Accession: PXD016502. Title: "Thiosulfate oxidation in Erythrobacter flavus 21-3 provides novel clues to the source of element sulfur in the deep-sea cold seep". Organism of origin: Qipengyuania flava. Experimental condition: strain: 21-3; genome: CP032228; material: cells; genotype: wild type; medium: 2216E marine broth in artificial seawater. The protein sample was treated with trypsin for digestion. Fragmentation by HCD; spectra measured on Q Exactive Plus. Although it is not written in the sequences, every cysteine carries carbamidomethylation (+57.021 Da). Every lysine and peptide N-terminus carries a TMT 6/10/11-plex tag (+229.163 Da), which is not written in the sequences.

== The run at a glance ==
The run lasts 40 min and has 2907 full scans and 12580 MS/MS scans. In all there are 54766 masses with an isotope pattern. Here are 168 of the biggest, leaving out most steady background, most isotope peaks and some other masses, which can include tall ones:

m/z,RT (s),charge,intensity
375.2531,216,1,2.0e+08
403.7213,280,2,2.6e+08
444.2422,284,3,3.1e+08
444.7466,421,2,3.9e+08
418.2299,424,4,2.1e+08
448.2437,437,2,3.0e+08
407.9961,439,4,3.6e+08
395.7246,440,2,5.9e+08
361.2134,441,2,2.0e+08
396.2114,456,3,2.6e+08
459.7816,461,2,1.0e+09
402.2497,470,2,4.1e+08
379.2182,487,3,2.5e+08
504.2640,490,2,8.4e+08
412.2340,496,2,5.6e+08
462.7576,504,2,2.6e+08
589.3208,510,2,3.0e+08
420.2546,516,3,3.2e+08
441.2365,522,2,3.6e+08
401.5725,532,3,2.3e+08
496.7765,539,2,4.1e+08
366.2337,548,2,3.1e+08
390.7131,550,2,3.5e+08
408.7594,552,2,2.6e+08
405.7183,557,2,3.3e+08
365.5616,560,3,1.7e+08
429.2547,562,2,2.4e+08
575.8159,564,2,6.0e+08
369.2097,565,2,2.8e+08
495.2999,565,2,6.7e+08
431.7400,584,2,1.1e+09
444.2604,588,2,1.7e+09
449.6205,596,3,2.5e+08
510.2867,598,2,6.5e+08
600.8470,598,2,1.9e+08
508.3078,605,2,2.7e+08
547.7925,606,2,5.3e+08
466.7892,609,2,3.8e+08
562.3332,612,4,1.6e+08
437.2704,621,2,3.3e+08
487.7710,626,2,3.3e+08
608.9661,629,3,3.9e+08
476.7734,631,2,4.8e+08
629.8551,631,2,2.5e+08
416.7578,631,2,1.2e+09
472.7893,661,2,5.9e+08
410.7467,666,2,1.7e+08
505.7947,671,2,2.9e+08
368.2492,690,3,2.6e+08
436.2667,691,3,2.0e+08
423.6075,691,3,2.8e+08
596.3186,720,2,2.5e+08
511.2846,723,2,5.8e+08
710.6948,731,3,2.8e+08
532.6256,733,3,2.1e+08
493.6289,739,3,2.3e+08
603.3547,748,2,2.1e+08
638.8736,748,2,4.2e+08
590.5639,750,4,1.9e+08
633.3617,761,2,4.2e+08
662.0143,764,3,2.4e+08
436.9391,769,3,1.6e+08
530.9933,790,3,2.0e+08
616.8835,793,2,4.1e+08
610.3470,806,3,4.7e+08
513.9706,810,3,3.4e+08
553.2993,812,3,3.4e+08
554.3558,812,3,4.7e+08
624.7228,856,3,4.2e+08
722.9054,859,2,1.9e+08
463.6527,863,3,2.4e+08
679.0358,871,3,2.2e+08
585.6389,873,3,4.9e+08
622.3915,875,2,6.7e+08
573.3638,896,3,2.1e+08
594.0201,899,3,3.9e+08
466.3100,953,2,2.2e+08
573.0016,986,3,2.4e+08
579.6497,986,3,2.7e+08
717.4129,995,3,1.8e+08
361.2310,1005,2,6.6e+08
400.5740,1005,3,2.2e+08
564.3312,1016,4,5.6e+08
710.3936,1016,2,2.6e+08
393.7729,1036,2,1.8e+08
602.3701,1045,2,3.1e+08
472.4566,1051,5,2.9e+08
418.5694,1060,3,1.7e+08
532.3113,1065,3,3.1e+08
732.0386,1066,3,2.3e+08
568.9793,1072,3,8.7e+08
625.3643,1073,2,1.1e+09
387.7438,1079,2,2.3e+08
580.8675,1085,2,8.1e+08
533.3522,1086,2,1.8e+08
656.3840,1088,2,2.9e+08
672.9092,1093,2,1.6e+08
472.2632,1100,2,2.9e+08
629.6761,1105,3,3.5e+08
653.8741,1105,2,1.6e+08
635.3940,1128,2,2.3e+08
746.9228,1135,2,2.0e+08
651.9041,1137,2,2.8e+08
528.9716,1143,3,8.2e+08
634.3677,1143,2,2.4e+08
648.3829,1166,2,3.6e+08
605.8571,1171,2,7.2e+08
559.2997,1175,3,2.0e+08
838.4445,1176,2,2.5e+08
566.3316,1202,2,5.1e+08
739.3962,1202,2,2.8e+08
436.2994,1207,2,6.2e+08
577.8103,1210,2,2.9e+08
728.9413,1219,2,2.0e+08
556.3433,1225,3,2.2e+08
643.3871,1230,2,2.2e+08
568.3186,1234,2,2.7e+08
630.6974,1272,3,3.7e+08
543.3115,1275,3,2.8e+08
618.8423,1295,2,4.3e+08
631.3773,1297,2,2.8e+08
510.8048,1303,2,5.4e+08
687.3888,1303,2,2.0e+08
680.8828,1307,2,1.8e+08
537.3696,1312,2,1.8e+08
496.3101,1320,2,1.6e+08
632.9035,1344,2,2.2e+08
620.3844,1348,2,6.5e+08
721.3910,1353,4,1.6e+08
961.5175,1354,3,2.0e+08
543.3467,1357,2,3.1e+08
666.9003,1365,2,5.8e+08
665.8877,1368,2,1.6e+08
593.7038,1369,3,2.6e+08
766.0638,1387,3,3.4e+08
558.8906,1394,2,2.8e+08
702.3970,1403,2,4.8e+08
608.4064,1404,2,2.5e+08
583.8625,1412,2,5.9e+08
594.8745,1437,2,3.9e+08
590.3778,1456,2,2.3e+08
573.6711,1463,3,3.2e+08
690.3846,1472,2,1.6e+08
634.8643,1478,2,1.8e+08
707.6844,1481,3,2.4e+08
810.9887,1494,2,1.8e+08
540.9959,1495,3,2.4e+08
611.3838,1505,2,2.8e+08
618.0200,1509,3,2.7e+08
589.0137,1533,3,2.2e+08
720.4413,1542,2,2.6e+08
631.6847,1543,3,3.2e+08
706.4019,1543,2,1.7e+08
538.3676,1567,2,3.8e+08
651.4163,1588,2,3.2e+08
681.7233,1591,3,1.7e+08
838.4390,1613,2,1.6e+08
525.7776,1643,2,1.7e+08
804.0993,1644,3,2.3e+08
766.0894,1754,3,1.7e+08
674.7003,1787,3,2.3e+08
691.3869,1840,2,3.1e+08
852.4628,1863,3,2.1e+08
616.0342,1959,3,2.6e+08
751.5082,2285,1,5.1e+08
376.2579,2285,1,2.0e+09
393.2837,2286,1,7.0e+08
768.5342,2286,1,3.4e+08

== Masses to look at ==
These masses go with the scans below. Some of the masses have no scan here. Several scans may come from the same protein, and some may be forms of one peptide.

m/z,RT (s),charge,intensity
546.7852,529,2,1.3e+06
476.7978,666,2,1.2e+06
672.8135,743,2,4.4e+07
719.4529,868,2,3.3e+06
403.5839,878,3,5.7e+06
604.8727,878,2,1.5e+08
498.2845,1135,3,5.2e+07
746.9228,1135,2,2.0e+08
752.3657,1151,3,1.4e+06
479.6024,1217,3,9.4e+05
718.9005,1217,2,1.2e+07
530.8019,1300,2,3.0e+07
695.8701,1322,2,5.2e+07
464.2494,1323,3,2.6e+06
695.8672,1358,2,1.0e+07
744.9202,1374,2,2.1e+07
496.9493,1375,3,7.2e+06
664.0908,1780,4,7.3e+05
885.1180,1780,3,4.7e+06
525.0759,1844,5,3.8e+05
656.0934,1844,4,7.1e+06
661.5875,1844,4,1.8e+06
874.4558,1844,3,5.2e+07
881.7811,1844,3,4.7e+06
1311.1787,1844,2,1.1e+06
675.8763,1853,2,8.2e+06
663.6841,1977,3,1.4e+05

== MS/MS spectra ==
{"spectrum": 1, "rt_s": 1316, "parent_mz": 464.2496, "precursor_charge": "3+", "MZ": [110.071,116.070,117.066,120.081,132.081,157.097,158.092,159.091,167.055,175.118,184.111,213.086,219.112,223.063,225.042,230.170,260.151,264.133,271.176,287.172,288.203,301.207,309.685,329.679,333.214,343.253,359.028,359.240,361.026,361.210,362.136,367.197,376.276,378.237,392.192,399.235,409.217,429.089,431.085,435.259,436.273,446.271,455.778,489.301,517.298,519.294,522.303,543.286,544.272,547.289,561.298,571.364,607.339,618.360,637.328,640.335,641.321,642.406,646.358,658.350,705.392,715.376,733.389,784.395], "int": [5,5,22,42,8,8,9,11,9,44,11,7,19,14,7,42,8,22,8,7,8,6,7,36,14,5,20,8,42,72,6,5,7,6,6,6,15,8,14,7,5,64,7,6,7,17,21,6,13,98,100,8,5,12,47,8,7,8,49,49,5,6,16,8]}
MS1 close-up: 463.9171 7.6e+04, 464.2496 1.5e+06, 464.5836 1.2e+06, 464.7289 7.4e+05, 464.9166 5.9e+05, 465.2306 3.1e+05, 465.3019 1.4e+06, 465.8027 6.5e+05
First choice: MWVSPN(deam)GTIR
Assignment confidence: firm
Protein: Isocitrate dehydrogenase [NADP] (D0Y83_12510, A0A5P6NDB3, Qipengyuania flava)
Annotated peaks: y1 = 175.12; y2 = 288.20; y4 = 446.27; y5 = 561.30; y6 = 658.35; y6^2+ = 329.68; b1 = 361.21; b2 = 547.29; b3 = 646.36; b4 = 733.39; y1-17 = 158.09; y2-17 = 271.18; y5-18 = 543.29; y5-17 = 544.27; y6-18 = 640.34; y6-17 = 641.32; b4-18 = 715.38; a1 = 333.21; a2 = 519.29; a3 = 618.36; a4 = 705.39; int(PN(deam)) = 213.09; immonium W = 159.09; tag ion = 230.17

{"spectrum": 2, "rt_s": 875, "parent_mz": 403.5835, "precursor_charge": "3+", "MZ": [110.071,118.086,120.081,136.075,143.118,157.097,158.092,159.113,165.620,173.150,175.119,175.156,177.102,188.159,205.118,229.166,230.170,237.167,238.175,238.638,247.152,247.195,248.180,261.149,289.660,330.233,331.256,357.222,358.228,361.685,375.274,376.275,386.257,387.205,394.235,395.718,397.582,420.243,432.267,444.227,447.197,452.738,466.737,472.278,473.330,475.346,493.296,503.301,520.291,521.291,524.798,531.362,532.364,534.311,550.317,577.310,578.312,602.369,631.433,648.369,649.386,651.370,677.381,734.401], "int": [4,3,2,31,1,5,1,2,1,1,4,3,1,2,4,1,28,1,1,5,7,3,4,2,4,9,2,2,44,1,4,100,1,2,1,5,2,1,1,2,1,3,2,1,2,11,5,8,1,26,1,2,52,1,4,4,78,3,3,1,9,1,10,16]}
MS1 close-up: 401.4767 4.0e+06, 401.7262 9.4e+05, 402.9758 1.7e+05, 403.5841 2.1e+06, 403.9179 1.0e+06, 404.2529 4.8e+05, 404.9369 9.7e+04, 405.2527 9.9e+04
First choice: QYGVGVK
Assignment confidence: firm
Protein: Isocitrate dehydrogenase [NADP] (D0Y83_12510, A0A5P6NDB3, Qipengyuania flava)
Annotated peaks: y1 = 376.28; y2 = 475.35; y2^2+ = 238.18; y3 = 532.36; y4 = 631.43; b1 = 358.23; b2 = 521.29; b3 = 578.31; b4 = 677.38; b5 = 734.40; a1 = 330.23; a2 = 493.30; a3 = 550.32; a4 = 649.39; precursor-18^3+ = 397.58; int(GV) = 157.10; immonium Y = 136.08; tag ion = 230.17

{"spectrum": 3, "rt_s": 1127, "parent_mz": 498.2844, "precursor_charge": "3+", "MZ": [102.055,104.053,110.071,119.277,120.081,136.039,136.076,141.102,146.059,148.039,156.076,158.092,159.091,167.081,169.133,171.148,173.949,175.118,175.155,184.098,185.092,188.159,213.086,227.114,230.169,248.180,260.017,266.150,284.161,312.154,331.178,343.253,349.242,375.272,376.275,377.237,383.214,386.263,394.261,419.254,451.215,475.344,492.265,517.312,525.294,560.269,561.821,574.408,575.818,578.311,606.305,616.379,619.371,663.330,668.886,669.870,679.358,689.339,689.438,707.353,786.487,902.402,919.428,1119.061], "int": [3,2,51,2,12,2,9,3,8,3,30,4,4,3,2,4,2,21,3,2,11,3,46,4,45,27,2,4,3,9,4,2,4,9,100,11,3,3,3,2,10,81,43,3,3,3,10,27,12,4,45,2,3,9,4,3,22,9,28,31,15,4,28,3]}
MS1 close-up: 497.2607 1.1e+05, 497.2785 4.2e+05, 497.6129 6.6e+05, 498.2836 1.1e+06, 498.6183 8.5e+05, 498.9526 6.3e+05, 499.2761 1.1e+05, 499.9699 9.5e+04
First choice: FDNTPDVVK
Assignment confidence: firm
Protein: Isocitrate dehydrogenase [NADP] (D0Y83_12510, A0A5P6NDB3, Qipengyuania flava)
Annotated peaks: y1 = 376.28; y2 = 475.34; y3 = 574.41; y4 = 689.44; y5 = 786.49; b1 = 377.24; b2 = 492.27; b3 = 606.31; b4 = 707.35; b6 = 919.43; b4-18 = 689.34; b6-17 = 902.40; a1 = 349.24; a3 = 578.31; a4 = 679.36; int(PD-28) = 185.09; int(PD) = 213.09; int(PDV) = 312.15; immonium F = 120.08; tag ion = 230.17

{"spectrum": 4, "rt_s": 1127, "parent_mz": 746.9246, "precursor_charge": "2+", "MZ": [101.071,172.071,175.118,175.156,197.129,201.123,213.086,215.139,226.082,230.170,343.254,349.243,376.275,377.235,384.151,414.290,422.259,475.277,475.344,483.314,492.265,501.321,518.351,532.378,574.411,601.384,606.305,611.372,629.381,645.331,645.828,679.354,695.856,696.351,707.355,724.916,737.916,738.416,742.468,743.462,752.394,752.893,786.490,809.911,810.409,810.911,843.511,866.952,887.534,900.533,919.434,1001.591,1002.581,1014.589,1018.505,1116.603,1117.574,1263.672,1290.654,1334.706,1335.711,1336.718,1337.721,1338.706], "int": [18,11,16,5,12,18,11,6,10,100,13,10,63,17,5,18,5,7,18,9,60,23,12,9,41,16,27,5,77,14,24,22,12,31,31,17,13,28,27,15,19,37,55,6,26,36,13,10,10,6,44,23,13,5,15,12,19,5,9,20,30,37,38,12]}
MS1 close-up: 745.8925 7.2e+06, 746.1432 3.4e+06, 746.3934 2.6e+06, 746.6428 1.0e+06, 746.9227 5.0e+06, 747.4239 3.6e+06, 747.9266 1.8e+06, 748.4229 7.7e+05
Same neutral mass as scan 3, in a different charge state and at about the same time. The peaks in common include scan 3's b2, b3, b4, b6, y1, y2, y3 and y5.
First choice: FDNTPDVVK
Assignment confidence: firm
Protein: Isocitrate dehydrogenase [NADP] (D0Y83_12510, A0A5P6NDB3, Qipengyuania flava)
Annotated peaks: y1 = 376.28; y2 = 475.34; y3 = 574.41; y5 = 786.49; y6 = 887.53; y7 = 1001.59; y8 = 1116.60; b1 = 377.24; b2 = 492.27; b3 = 606.31; b4 = 707.36; b6 = 919.43; b7 = 1018.51; b8 = 1117.57; a1 = 349.24; precursor-18^2+ = 737.92; precursor-17^2+ = 738.42; tag ion = 230.17

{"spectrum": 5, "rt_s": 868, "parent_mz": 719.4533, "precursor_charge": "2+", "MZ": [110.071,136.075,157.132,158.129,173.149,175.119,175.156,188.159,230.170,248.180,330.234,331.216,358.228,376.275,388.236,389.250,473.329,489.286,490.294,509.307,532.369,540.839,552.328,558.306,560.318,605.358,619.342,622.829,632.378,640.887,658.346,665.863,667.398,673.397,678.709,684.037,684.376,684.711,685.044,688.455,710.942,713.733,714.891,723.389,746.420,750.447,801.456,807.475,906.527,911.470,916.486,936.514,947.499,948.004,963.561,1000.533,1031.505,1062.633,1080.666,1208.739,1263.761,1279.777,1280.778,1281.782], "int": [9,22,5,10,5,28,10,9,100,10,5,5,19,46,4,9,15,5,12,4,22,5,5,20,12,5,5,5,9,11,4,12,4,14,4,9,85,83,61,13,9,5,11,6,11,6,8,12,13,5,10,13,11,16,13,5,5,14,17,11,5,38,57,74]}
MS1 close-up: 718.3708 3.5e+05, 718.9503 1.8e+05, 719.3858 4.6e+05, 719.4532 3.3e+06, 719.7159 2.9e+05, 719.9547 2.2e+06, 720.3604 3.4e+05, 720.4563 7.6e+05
First choice: not identified

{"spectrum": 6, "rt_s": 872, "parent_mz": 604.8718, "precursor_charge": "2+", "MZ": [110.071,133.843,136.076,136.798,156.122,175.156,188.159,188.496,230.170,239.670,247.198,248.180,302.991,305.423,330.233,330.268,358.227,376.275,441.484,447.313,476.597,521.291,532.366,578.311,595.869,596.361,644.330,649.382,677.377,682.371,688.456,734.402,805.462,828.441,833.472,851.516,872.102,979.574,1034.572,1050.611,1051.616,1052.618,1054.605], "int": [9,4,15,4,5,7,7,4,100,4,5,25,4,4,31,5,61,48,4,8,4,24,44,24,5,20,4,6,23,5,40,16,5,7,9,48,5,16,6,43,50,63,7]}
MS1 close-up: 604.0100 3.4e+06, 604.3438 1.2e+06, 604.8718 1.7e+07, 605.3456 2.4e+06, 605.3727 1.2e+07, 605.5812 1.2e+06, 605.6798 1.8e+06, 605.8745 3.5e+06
The same neutral mass as scan 2, in a different charge state and at about the same time. The peaks in common include scan 2's b1, b2, b3, b4, b5, y1 and y3.
First choice: QYGVGVK
Assignment confidence: firm
Protein: Isocitrate dehydrogenase [NADP] (D0Y83_12510, A0A5P6NDB3, Qipengyuania flava)
Annotated peaks: y1 = 376.28; y3 = 532.37; y5 = 688.46; y6 = 851.52; b1 = 358.23; b2 = 521.29; b3 = 578.31; b4 = 677.38; b5 = 734.40; b6 = 833.47; a1 = 330.23; a4 = 649.38; precursor-18^2+ = 595.87; precursor-17^2+ = 596.36; immonium Y = 136.08; tag ion = 230.17

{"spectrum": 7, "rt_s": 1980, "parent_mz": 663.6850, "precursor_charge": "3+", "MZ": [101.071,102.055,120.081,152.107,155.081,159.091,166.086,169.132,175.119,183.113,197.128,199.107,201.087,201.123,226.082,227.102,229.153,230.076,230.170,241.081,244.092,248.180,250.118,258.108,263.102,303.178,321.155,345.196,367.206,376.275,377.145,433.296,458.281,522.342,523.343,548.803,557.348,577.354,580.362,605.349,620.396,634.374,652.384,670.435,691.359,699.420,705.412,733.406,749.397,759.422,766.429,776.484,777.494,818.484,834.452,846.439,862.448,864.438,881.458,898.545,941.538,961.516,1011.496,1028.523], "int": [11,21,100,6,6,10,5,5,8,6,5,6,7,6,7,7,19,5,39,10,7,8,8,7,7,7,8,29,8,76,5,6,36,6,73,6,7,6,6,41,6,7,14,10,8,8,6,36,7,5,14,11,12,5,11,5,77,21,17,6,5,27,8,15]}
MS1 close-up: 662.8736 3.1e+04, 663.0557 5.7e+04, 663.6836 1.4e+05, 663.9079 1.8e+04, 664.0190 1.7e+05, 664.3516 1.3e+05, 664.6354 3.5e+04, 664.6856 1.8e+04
First choice: DLFQEVFDNEFK
Assignment confidence: firm
Protein: Isocitrate dehydrogenase [NADP] (D0Y83_12510, A0A5P6NDB3, Qipengyuania flava)
Annotated peaks: y1 = 376.28; y2 = 523.34; y3 = 652.38; y4 = 766.43; y5 = 881.46; y6 = 1028.52; b1 = 345.20; b2 = 458.28; b3 = 605.35; b4 = 733.41; b5 = 862.45; b6 = 961.52; y3-18 = 634.37; y4-17 = 749.40; y6-17 = 1011.50; a3 = 577.35; a4 = 705.41; a5 = 834.45; int(NE-18) = 226.08; int(DN) = 230.08; int(NE) = 244.09; int(QE) = 258.11; int(FD) = 263.10; int(FDN) = 377.15; immonium Q = 101.07; immonium E = 102.06; immonium F = 120.08; tag ion = 230.17

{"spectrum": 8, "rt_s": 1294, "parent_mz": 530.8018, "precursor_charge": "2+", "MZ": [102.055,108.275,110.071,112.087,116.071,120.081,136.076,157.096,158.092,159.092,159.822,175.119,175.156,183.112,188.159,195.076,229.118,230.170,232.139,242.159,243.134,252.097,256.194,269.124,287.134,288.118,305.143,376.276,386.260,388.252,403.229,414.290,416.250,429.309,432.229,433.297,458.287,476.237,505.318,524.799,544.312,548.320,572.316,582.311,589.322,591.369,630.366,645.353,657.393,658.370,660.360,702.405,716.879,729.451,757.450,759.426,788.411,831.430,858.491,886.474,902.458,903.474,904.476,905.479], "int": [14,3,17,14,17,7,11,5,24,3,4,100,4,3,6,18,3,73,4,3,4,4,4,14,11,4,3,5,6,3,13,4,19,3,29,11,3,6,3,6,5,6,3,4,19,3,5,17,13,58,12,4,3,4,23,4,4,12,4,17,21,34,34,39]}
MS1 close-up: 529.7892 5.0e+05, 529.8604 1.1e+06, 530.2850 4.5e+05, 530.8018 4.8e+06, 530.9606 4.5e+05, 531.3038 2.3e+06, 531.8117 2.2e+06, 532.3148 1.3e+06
First choice: no confident match

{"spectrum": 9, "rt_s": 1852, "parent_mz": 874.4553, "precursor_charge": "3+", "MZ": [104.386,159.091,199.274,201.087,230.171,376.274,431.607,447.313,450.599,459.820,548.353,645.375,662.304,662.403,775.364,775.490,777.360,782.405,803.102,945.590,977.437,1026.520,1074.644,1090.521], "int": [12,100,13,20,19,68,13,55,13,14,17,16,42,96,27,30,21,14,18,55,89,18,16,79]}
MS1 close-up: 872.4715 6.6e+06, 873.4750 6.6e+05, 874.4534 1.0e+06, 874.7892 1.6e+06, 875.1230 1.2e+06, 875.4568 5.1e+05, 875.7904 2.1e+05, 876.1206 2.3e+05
First choice: M(ox)DLGDAEIWDGDLGLLNTAK
Assignment confidence: good
Protein: General stress protein (D0Y83_09990, A0A5P6NC05, Qipengyuania flava)
Annotated peaks: y1 = 376.27; y2 = 447.31; y3 = 548.35; y4 = 662.40; y5 = 775.49; y7 = 945.59; b5 = 777.36; b7 = 977.44; b8 = 1090.52; y4-17 = 645.38; b8-64 = 1026.52; int(AE) = 201.09; immonium W = 159.09; tag ion = 230.17

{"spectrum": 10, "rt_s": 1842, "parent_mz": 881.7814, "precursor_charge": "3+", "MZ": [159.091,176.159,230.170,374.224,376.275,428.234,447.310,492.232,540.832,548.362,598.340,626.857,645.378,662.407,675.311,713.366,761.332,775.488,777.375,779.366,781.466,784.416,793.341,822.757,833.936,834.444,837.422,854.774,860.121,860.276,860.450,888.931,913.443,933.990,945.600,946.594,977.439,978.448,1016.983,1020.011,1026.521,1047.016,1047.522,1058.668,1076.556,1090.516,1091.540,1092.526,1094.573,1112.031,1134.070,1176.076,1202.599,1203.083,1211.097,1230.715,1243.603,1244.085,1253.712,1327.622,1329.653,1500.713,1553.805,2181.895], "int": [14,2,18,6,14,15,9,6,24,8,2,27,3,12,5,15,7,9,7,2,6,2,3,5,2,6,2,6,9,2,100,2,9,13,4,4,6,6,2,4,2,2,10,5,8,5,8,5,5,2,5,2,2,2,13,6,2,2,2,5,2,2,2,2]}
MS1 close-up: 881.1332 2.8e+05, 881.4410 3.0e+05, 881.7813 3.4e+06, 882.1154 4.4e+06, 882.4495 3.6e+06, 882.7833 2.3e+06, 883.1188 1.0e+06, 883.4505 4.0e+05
Against scan 9, the neutral mass is about 21.98 Da heavier. Recurring here: that scan's b7, b8, y1, y2, y3, y4, y5 and y7.
First choice: M(ox)DLGDAEIWDGDLGLLNTAK with a sodium ion in place of a proton (+21.982 Da); the site is not settled
Assignment confidence: good
Protein: General stress protein (D0Y83_09990, A0A5P6NC05, Qipengyuania flava)
Annotated peaks: y1 = 376.28; y2 = 447.31; y3 = 548.36; y4 = 662.41; y5 = 775.49; y7 = 945.60; y8 = 1058.67; y9^2+ = 598.34; y10^2+ = 626.86; y12 = 1553.81; y13^2+ = 833.94; y15^2+ = 933.99; y17^2+ = 1020.01; y18^2+ = 1076.56; y19^2+ = 1134.07; b2 = 492.23; b5 = 777.38; b7 = 977.44; b8 = 1090.52; y4-17 = 645.38; b2-64 = 428.23; b5-64 = 713.37; b7-64 = 913.44; precursor-64^3+ = 860.45; immonium W = 159.09; tag ion = 230.17; b7 isotope = 978.45

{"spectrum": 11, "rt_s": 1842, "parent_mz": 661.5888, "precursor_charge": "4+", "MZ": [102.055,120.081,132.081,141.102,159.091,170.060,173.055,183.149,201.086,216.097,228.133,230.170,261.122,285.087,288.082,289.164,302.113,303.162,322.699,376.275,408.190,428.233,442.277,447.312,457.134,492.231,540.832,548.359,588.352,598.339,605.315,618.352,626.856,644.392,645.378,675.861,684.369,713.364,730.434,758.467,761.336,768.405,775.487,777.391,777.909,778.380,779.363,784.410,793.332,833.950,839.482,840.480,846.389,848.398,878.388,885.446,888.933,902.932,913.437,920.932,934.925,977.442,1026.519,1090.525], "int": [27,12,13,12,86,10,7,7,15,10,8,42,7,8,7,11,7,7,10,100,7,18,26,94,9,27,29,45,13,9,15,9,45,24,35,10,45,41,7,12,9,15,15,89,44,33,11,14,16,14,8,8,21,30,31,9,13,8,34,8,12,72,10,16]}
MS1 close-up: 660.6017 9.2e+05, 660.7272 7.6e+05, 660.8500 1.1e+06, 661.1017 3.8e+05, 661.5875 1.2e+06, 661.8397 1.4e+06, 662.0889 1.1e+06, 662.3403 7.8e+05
The same neutral mass as scan 10, in a different charge state and at about the same time. Shared peaks include scan 10's b7, b8, y1, y2, y3, y5, y10^2+ and y13^2+.
First choice: M(ox)DLGDAEIWDGDLGLLNTAK plus a sodium ion in place of a proton (+21.982 Da), site not determined
Assignment confidence: good
Protein: General stress protein (D0Y83_09990, A0A5P6NC05, Qipengyuania flava)
Annotated peaks: y1 = 376.28; y2 = 447.31; y3 = 548.36; y5 = 775.49; y10^2+ = 626.86; y11^2+ = 684.37; y13^2+ = 833.95; b2 = 492.23; b3 = 605.32; b6 = 848.40; b7 = 977.44; b8 = 1090.53; y4-18 = 644.39; y4-17 = 645.38; y4-18^2+ = 322.70; y11-17^2+ = 675.86; y12-18^2+ = 768.41; b2-64 = 428.23; b4-64 = 598.34; b5-64 = 713.36; int(GD) = 173.06; int(AE) = 201.09; int(NT) = 216.10; int(LN) = 228.13; int(WD) = 302.11; immonium E = 102.06; immonium W = 159.09; tag ion = 230.17

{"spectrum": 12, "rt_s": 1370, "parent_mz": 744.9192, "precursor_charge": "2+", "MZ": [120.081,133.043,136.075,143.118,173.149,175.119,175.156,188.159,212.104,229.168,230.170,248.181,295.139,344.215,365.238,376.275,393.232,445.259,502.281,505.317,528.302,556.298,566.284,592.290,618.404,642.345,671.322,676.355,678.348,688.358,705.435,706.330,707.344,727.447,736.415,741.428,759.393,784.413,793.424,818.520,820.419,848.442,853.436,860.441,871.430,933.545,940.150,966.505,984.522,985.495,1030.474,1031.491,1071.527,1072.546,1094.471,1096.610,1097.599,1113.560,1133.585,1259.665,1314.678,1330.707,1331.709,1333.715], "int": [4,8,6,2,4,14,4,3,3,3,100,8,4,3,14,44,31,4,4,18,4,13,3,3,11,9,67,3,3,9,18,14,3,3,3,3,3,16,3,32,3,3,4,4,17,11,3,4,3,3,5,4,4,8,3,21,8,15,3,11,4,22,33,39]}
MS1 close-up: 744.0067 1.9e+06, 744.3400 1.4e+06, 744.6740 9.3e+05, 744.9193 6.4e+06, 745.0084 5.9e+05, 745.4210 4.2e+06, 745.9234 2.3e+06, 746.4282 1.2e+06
First choice: YYDLSIEK
Assignment confidence: firm
Protein: Isocitrate dehydrogenase [NADP] (D0Y83_12510, A0A5P6NDB3, Qipengyuania flava)
Annotated peaks: y1 = 376.28; y2 = 505.32; y3 = 618.40; y4 = 705.44; y5 = 818.52; y6 = 933.55; y7 = 1096.61; b1 = 393.23; b2 = 556.30; b3 = 671.32; b4 = 784.41; b5 = 871.43; b6 = 984.52; b7 = 1113.56; y4-18^2+ = 344.22; b5-18 = 853.44; b6-18 = 966.51; a1 = 365.24; a2 = 528.30; precursor-17^2+ = 736.42; immonium Y = 136.08; tag ion = 230.17

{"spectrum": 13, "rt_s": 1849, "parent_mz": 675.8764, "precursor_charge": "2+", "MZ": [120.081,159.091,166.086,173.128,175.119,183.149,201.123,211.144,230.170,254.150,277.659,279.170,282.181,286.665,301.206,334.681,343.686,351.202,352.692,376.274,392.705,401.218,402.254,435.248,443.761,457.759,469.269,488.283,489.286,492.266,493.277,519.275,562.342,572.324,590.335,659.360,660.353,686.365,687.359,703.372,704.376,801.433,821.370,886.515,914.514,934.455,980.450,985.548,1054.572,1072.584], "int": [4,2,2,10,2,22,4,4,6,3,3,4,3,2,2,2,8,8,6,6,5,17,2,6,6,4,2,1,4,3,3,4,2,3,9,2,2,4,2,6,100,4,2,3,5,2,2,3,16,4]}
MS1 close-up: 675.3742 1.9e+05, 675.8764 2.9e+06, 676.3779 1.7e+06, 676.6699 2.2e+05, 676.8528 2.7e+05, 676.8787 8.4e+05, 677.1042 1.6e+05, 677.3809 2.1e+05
First choice: ATSTNPIASIF
Assignment confidence: firm
Protein: Isocitrate dehydrogenase [NADP] (D0Y83_12510, A0A5P6NDB3, Qipengyuania flava)
Annotated peaks: y1 = 166.09; y2 = 279.17; b1 = 301.21; b2 = 402.25; b3 = 489.29; b4 = 590.34; b5 = 704.38; b6 = 801.43; b7 = 914.51; b8 = 985.55; b9 = 1072.58; b4-18 = 572.32; b5-18 = 686.37; b9-18 = 1054.57; a4 = 562.34; a7 = 886.52; int(SI-28) = 173.13; int(PI-28) = 183.15; int(SI) = 201.12; int(PI) = 211.14; int(PIA) = 282.18; immonium F = 120.08; tag ion = 230.17

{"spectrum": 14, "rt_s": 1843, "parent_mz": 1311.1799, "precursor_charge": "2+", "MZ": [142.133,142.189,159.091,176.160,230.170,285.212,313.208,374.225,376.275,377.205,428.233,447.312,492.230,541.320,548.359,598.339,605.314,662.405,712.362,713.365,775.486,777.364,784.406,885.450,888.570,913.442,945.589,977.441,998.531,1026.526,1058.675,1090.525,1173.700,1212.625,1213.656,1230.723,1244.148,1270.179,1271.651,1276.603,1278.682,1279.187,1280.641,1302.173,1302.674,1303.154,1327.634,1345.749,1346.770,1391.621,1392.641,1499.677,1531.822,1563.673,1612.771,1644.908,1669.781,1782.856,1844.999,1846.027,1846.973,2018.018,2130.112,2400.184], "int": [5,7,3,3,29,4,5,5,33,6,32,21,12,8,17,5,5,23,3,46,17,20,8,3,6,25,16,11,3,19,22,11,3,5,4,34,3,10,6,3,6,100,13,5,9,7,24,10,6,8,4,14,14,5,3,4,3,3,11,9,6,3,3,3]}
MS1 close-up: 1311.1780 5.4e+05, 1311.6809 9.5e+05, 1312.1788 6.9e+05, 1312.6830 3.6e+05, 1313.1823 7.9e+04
Same neutral mass as scan 9, at another charge and at about the same time. Shared peaks include that scan's b7, b8, y1, y2, y3, y4, y5 and y7.
First choice: M(ox)DLGDAEIWDGDLGLLNTAK
Assignment confidence: firm
Protein: General stress protein (D0Y83_09990, A0A5P6NC05, Qipengyuania flava)
Annotated peaks: y1 = 376.28; y2 = 447.31; y3 = 548.36; y4 = 662.41; y5 = 775.49; y6 = 888.57; y7 = 945.59; y8 = 1058.68; y9 = 1173.70; y10 = 1230.72; y11 = 1345.75; y12 = 1531.82; y13 = 1644.91; y15 = 1845.00; y18 = 2130.11; b1 = 377.21; b2 = 492.23; b3 = 605.31; b5 = 777.36; b7 = 977.44; b8 = 1090.53; b9 = 1276.60; b10 = 1391.62; b12 = 1563.67; b2-64 = 428.23; b3-64 = 541.32; b4-64 = 598.34; b5-64 = 713.37; b6-64 = 784.41; b7-64 = 913.44; b8-64 = 1026.53; b10-64 = 1327.63; b12-64 = 1499.68; b13-64 = 1612.77; b14-64 = 1669.78; precursor-18^2+ = 1302.17; precursor-17^2+ = 1302.67; immonium W = 159.09; tag ion = 230.17

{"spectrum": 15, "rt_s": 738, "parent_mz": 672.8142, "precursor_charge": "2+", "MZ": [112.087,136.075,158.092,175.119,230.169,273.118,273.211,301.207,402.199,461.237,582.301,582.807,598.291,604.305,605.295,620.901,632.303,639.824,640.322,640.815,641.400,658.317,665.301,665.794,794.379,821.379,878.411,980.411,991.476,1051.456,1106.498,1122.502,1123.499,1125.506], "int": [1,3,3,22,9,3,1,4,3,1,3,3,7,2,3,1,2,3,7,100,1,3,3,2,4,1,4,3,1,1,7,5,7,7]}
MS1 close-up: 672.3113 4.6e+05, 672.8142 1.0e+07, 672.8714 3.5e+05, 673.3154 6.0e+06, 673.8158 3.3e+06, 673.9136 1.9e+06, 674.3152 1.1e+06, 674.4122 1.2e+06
First choice: ACM(ox)NYGLDR
Assignment confidence: tentative
Protein: Isocitrate dehydrogenase [NADP] (D0Y83_12510, A0A5P6NDB3, Qipengyuania flava), if the peptide is right
Annotated peaks: y1 = 175.12; b1 = 301.21; b2 = 461.24; y1-17 = 158.09; y2-17 = 273.12; y5-18 = 605.30; b4-64 = 658.32; b5-64 = 821.38; a1 = 273.21; precursor-64^2+ = 640.82; immonium R-17 = 112.09; immonium Y = 136.08; tag ion = 230.17

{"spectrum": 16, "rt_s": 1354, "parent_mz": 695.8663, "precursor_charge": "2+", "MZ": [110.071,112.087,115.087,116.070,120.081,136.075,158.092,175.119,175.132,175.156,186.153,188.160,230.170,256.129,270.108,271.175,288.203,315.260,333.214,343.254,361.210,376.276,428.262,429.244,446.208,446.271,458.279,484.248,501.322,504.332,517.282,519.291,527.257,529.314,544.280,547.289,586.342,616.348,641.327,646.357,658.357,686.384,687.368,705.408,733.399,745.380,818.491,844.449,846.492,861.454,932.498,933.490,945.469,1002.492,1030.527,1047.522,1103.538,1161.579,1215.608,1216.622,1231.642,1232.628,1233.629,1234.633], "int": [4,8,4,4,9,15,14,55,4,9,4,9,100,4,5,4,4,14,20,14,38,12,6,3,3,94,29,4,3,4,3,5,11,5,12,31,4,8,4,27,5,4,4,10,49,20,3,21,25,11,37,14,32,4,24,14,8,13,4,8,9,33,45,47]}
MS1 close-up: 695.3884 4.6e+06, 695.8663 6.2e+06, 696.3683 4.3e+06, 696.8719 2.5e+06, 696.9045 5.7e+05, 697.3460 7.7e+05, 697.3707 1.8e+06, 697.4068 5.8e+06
The same neutral mass as scan 1, at another charge. The peaks in common include scan 1's b1, b2, b3, y1, y2, y4 and y6.
First choice: MWVSPN(deam)GTIR
Assignment confidence: good
Protein: Isocitrate dehydrogenase [NADP] (D0Y83_12510, A0A5P6NDB3, Qipengyuania flava)
Annotated peaks: y1 = 175.12; y2 = 288.20; y4 = 446.27; y6 = 658.36; y7 = 745.38; y8 = 844.45; y9 = 1030.53; b1 = 361.21; b2 = 547.29; b3 = 646.36; b6 = 945.47; b7 = 1002.49; b8 = 1103.54; b9 = 1216.62; y1-17 = 158.09; y2-17 = 271.18; y4-18 = 428.26; y4-17 = 429.24; y6-17 = 641.33; a1 = 333.21; a2 = 519.29; int(PN(deam)G) = 270.11; immonium R-17 = 112.09; tag ion = 230.17

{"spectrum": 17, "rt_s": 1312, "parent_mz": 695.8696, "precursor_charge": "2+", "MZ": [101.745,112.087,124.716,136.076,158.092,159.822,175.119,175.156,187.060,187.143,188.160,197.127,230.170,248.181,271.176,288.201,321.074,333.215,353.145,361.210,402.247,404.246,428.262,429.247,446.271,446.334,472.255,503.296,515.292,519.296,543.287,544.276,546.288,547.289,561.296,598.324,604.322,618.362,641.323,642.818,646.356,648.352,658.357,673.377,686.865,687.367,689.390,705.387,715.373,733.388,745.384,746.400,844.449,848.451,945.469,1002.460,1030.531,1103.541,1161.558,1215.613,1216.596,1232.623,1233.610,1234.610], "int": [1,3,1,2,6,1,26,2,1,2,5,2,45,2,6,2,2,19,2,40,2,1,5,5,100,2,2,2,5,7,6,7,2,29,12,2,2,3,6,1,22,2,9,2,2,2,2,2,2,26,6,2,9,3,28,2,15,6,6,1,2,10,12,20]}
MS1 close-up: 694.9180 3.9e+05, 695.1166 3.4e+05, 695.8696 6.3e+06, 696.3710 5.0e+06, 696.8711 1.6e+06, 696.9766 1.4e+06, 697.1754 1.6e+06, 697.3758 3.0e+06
Same neutral mass as scan 1, at another charge and at about the same time. Shared peaks include that scan's b2, b3, b4, y1, y2, y4, y5 and y6.
First choice: MWVSPN(deam)GTIR
Assignment confidence: firm
Protein: Isocitrate dehydrogenase [NADP] (D0Y83_12510, A0A5P6NDB3, Qipengyuania flava)
Annotated peaks: y1 = 175.12; y2 = 288.20; y4 = 446.27; y5 = 561.30; y6 = 658.36; y7 = 745.38; y8 = 844.45; y9 = 1030.53; b1 = 361.21; b2 = 547.29; b3 = 646.36; b4 = 733.39; b6 = 945.47; b8 = 1103.54; y1-17 = 158.09; y2-17 = 271.18; y4-18 = 428.26; y4-17 = 429.25; y5-18 = 543.29; y5-17 = 544.28; y6-17 = 641.32; b4-18 = 715.37; a1 = 333.22; a2 = 519.30; a3 = 618.36; precursor-18^2+ = 686.87; immonium R-17 = 112.09; tag ion = 230.17; precursor-18^2+ isotope = 687.37

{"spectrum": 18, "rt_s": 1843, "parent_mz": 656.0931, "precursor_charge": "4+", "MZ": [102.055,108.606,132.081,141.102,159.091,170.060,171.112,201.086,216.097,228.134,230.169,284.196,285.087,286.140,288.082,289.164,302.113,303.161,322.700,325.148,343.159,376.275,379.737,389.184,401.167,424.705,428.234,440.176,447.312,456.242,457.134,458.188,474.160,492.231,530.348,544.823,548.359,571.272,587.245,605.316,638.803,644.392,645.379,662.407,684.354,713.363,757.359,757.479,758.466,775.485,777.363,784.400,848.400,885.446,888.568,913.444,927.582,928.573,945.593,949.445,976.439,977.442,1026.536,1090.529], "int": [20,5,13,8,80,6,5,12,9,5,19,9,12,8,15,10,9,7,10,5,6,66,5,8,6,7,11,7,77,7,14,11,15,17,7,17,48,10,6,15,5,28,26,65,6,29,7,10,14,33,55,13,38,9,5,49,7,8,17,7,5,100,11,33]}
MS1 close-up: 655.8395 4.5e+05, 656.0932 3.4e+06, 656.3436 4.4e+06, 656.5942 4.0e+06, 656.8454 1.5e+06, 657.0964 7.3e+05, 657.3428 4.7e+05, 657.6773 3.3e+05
Same neutral mass as scan 9, in a different charge state and at about the same time. Shared peaks include that scan's b7, b8, y1, y2, y3, y4, y5 and y7.
First choice: M(ox)DLGDAEIWDGDLGLLNTAK
Assignment confidence: firm
Protein: General stress protein (D0Y83_09990, A0A5P6NC05, Qipengyuania flava)
Annotated peaks: y1 = 376.28; y2 = 447.31; y3 = 548.36; y4 = 662.41; y5 = 775.49; y6 = 888.57; y7 = 945.59; b2 = 492.23; b3 = 605.32; b5 = 777.36; b6 = 848.40; b7 = 977.44; b8 = 1090.53; y3-18 = 530.35; y4-18 = 644.39; y4-17 = 645.38; y4-18^2+ = 322.70; y5-18 = 757.48; y5-17 = 758.47; y5-17^2+ = 379.74; y7-18 = 927.58; b2-64 = 428.23; b5-64 = 713.36; b6-64 = 784.40; b7-64 = 913.44; a7 = 949.45; int(LG) = 171.11; int(AE) = 201.09; int(NT) = 216.10; int(LN) = 228.13; int(LGL) = 284.20; int(DLG) = 286.14; int(DGD) = 288.08; int(WD) = 302.11; int(GDLG) = 343.16; int(DLGD) = 401.17; int(WDGD) = 474.16; immonium E = 102.06; immonium W = 159.09; tag ion = 230.17

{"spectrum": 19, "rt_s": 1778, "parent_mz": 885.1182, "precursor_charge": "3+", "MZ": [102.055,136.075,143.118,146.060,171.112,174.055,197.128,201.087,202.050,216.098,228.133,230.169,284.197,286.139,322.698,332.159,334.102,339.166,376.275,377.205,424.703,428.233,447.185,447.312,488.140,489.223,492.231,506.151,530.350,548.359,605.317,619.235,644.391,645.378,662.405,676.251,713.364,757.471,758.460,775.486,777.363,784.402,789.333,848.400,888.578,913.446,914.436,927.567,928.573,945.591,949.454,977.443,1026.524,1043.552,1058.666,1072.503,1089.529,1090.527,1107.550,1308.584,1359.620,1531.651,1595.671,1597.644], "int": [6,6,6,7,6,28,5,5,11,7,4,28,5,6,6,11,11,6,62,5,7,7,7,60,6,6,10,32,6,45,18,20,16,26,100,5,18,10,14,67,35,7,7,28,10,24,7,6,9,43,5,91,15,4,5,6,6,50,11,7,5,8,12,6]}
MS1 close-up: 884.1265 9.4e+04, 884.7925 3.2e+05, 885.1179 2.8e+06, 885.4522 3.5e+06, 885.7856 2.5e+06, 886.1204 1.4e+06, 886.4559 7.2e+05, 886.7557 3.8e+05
Compared with scan 14, this peptide measures about 31.99 Da heavier. Shared peaks include that scan's y1, y2, y3, y4, y5, y6, y7 and y8. Moved by the same mass: that scan's b9 to 1308.58, b12 to 1595.67.
First choice: M(ox)DLGDAEIW(diox)DGDLGLLNTAK
Assignment confidence: good
Protein: General stress protein (D0Y83_09990, A0A5P6NC05, Qipengyuania flava)
Annotated peaks: y1 = 376.28; y2 = 447.31; y3 = 548.36; y4 = 662.41; y5 = 775.49; y6 = 888.58; y7 = 945.59; y8 = 1058.67; b1 = 377.21; b2 = 492.23; b3 = 605.32; b5 = 777.36; b6 = 848.40; b7 = 977.44; b8 = 1090.53; b9 = 1308.58; b12 = 1595.67; y3-18 = 530.35; y4-18 = 644.39; y4-17 = 645.38; y4-18^2+ = 322.70; y5-18 = 757.47; y5-17 = 758.46; y7-17 = 928.57; b2-64 = 428.23; b5-64 = 713.36; b6-64 = 784.40; b7-64 = 913.45; b8-64 = 1026.52; b10-64 = 1359.62; a7 = 949.45; int(LG-28) = 143.12; int(LG) = 171.11; int(AE) = 201.09; int(NT) = 216.10; int(LN) = 228.13; int(LGL) = 284.20; int(DLG) = 286.14; int(IW(diox)) = 332.16; int(W(diox)D) = 334.10; int(IW(diox)D) = 447.19; int(W(diox)DGD) = 506.15; immonium E = 102.06; tag ion = 230.17

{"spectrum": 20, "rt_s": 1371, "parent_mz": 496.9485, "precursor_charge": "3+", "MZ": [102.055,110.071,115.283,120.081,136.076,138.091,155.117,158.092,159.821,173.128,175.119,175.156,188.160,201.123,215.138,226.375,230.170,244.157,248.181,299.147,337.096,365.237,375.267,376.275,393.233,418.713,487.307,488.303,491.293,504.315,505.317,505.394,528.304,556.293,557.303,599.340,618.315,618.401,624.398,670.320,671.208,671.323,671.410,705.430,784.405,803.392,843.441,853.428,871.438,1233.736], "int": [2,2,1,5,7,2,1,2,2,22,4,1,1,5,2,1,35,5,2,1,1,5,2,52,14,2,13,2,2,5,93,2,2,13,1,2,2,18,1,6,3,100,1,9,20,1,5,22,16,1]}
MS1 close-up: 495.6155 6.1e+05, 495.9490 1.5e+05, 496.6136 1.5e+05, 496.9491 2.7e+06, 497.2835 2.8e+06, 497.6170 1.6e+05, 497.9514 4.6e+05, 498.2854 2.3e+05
Same neutral mass as scan 12, at another charge and at about the same time. Recurring here: scan 12's b2, b3, b4, b5, y1, y2, y3 and y4.
First choice: YYDLSIEK
Assignment confidence: firm
Protein: Isocitrate dehydrogenase [NADP] (D0Y83_12510, A0A5P6NDB3, Qipengyuania flava)
Annotated peaks: y1 = 376.28; y2 = 505.32; y3 = 618.40; y4 = 705.43; b1 = 393.23; b2 = 556.29; b3 = 671.32; b4 = 784.41; b5 = 871.44; y2-18 = 487.31; y2-18^2+ = 244.16; b5-18 = 853.43; a1 = 365.24; a2 = 528.30; a5 = 843.44; int(LS-28) = 173.13; int(LS) = 201.12; immonium E = 102.06; immonium Y = 136.08; tag ion = 230.17

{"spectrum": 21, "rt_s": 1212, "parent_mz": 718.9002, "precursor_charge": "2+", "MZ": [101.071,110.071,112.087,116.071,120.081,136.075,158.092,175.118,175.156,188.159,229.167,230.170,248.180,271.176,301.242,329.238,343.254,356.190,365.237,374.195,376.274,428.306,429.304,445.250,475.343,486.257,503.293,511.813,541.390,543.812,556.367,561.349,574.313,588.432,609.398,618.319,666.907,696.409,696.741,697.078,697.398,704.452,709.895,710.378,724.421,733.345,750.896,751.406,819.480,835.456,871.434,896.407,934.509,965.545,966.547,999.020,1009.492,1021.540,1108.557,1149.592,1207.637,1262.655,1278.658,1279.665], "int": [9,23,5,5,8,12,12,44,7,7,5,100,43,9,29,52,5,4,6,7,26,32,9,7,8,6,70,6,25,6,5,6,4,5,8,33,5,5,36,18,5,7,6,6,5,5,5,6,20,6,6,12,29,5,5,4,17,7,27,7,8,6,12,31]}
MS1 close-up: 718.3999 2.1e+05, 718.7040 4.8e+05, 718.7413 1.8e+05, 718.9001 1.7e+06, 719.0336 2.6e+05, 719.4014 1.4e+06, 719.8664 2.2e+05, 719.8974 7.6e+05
First choice: VVLYDDSQIR
Assignment confidence: firm
Protein: Sulfurtransferase (EKJ_23580, A0A3T1CKK9, Qipengyuania flava)
Annotated peaks: y1 = 175.12; y4 = 503.29; y5 = 618.32; y6 = 733.35; y7 = 896.41; y8 = 1009.49; y9 = 1108.56; b1 = 329.24; b2 = 428.31; b3 = 541.39; b4 = 704.45; b5 = 819.48; b6 = 934.51; b7 = 1021.54; b8 = 1149.59; y1-17 = 158.09; y2-17 = 271.18; a1 = 301.24; precursor-18^2+ = 709.90; immonium Q = 101.07; immonium R-17 = 112.09; immonium Y = 136.08; tag ion = 230.17

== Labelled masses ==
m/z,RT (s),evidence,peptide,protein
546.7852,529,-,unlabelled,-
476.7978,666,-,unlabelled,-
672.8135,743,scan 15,ACM(ox)NYGLDR (uncertain),"Isocitrate dehydrogenase [NADP] (A0A5P6NDB3), if the peptide is right"
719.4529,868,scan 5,unlabelled,-
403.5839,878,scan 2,QYGVGVK,Isocitrate dehydrogenase [NADP] (A0A5P6NDB3)
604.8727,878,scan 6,QYGVGVK,Isocitrate dehydrogenase [NADP] (A0A5P6NDB3)
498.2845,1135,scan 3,FDNTPDVVK,Isocitrate dehydrogenase [NADP] (A0A5P6NDB3)
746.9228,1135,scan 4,FDNTPDVVK,Isocitrate dehydrogenase [NADP] (A0A5P6NDB3)
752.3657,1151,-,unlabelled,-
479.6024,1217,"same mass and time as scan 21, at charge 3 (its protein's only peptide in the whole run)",VVLYDDSQIR,Sulfurtransferase (A0A3T1CKK9) (rests on one peptide)
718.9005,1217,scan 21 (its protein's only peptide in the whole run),VVLYDDSQIR,Sulfurtransferase (A0A3T1CKK9) (rests on one peptide)
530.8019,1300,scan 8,unlabelled,-
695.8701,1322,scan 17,MWVSPN(deam)GTIR,Isocitrate dehydrogenase [NADP] (A0A5P6NDB3)
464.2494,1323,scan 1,MWVSPN(deam)GTIR,Isocitrate dehydrogenase [NADP] (A0A5P6NDB3)
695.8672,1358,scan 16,MWVSPN(deam)GTIR,Isocitrate dehydrogenase [NADP] (A0A5P6NDB3)
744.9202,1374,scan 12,YYDLSIEK,Isocitrate dehydrogenase [NADP] (A0A5P6NDB3)
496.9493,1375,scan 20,YYDLSIEK,Isocitrate dehydrogenase [NADP] (A0A5P6NDB3)
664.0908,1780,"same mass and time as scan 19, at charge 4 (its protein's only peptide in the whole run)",M(ox)DLGDAEIW(diox)DGDLGLLNTAK,General stress protein (A0A5P6NC05) (rests on one peptide)
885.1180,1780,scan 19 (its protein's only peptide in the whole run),M(ox)DLGDAEIW(diox)DGDLGLLNTAK,General stress protein (A0A5P6NC05) (rests on one peptide)
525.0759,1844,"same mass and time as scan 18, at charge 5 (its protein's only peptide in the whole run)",M(ox)DLGDAEIWDGDLGLLNTAK,General stress protein (A0A5P6NC05) (rests on one peptide)
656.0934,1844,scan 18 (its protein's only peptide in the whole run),M(ox)DLGDAEIWDGDLGLLNTAK,General stress protein (A0A5P6NC05) (rests on one peptide)
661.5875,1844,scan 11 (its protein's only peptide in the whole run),M(ox)DLGDAEIWDGDLGLLNTAK + a sodium ion in place of a proton (+21.982 Da) (site open),General stress protein (A0A5P6NC05) (rests on one peptide)
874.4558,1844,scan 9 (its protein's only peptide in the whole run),M(ox)DLGDAEIWDGDLGLLNTAK,General stress protein (A0A5P6NC05) (rests on one peptide)
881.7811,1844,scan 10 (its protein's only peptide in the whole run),M(ox)DLGDAEIWDGDLGLLNTAK with a sodium ion in place of a proton (+21.982 Da) (unlocalised),General stress protein (A0A5P6NC05) (rests on one peptide)
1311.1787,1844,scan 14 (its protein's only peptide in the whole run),M(ox)DLGDAEIWDGDLGLLNTAK,General stress protein (A0A5P6NC05) (rests on one peptide)
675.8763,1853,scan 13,ATSTNPIASIF,Isocitrate dehydrogenase [NADP] (A0A5P6NDB3)
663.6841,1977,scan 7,DLFQEVFDNEFK,Isocitrate dehydrogenase [NADP] (A0A5P6NDB3)

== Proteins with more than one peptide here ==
- Scans 1, 2, 3, 4, 6, 7, 12, 13, 16, 17 and 20: 6 peptides of Isocitrate dehydrogenase [NADP] (D0Y83_12510, A0A5P6NDB3, Qipengyuania flava). These scans cover residues 41-48, 66-72, 91-100, 223-234, 322-332 and 344-352 of its 406 residues. Scan 15 may belong here too.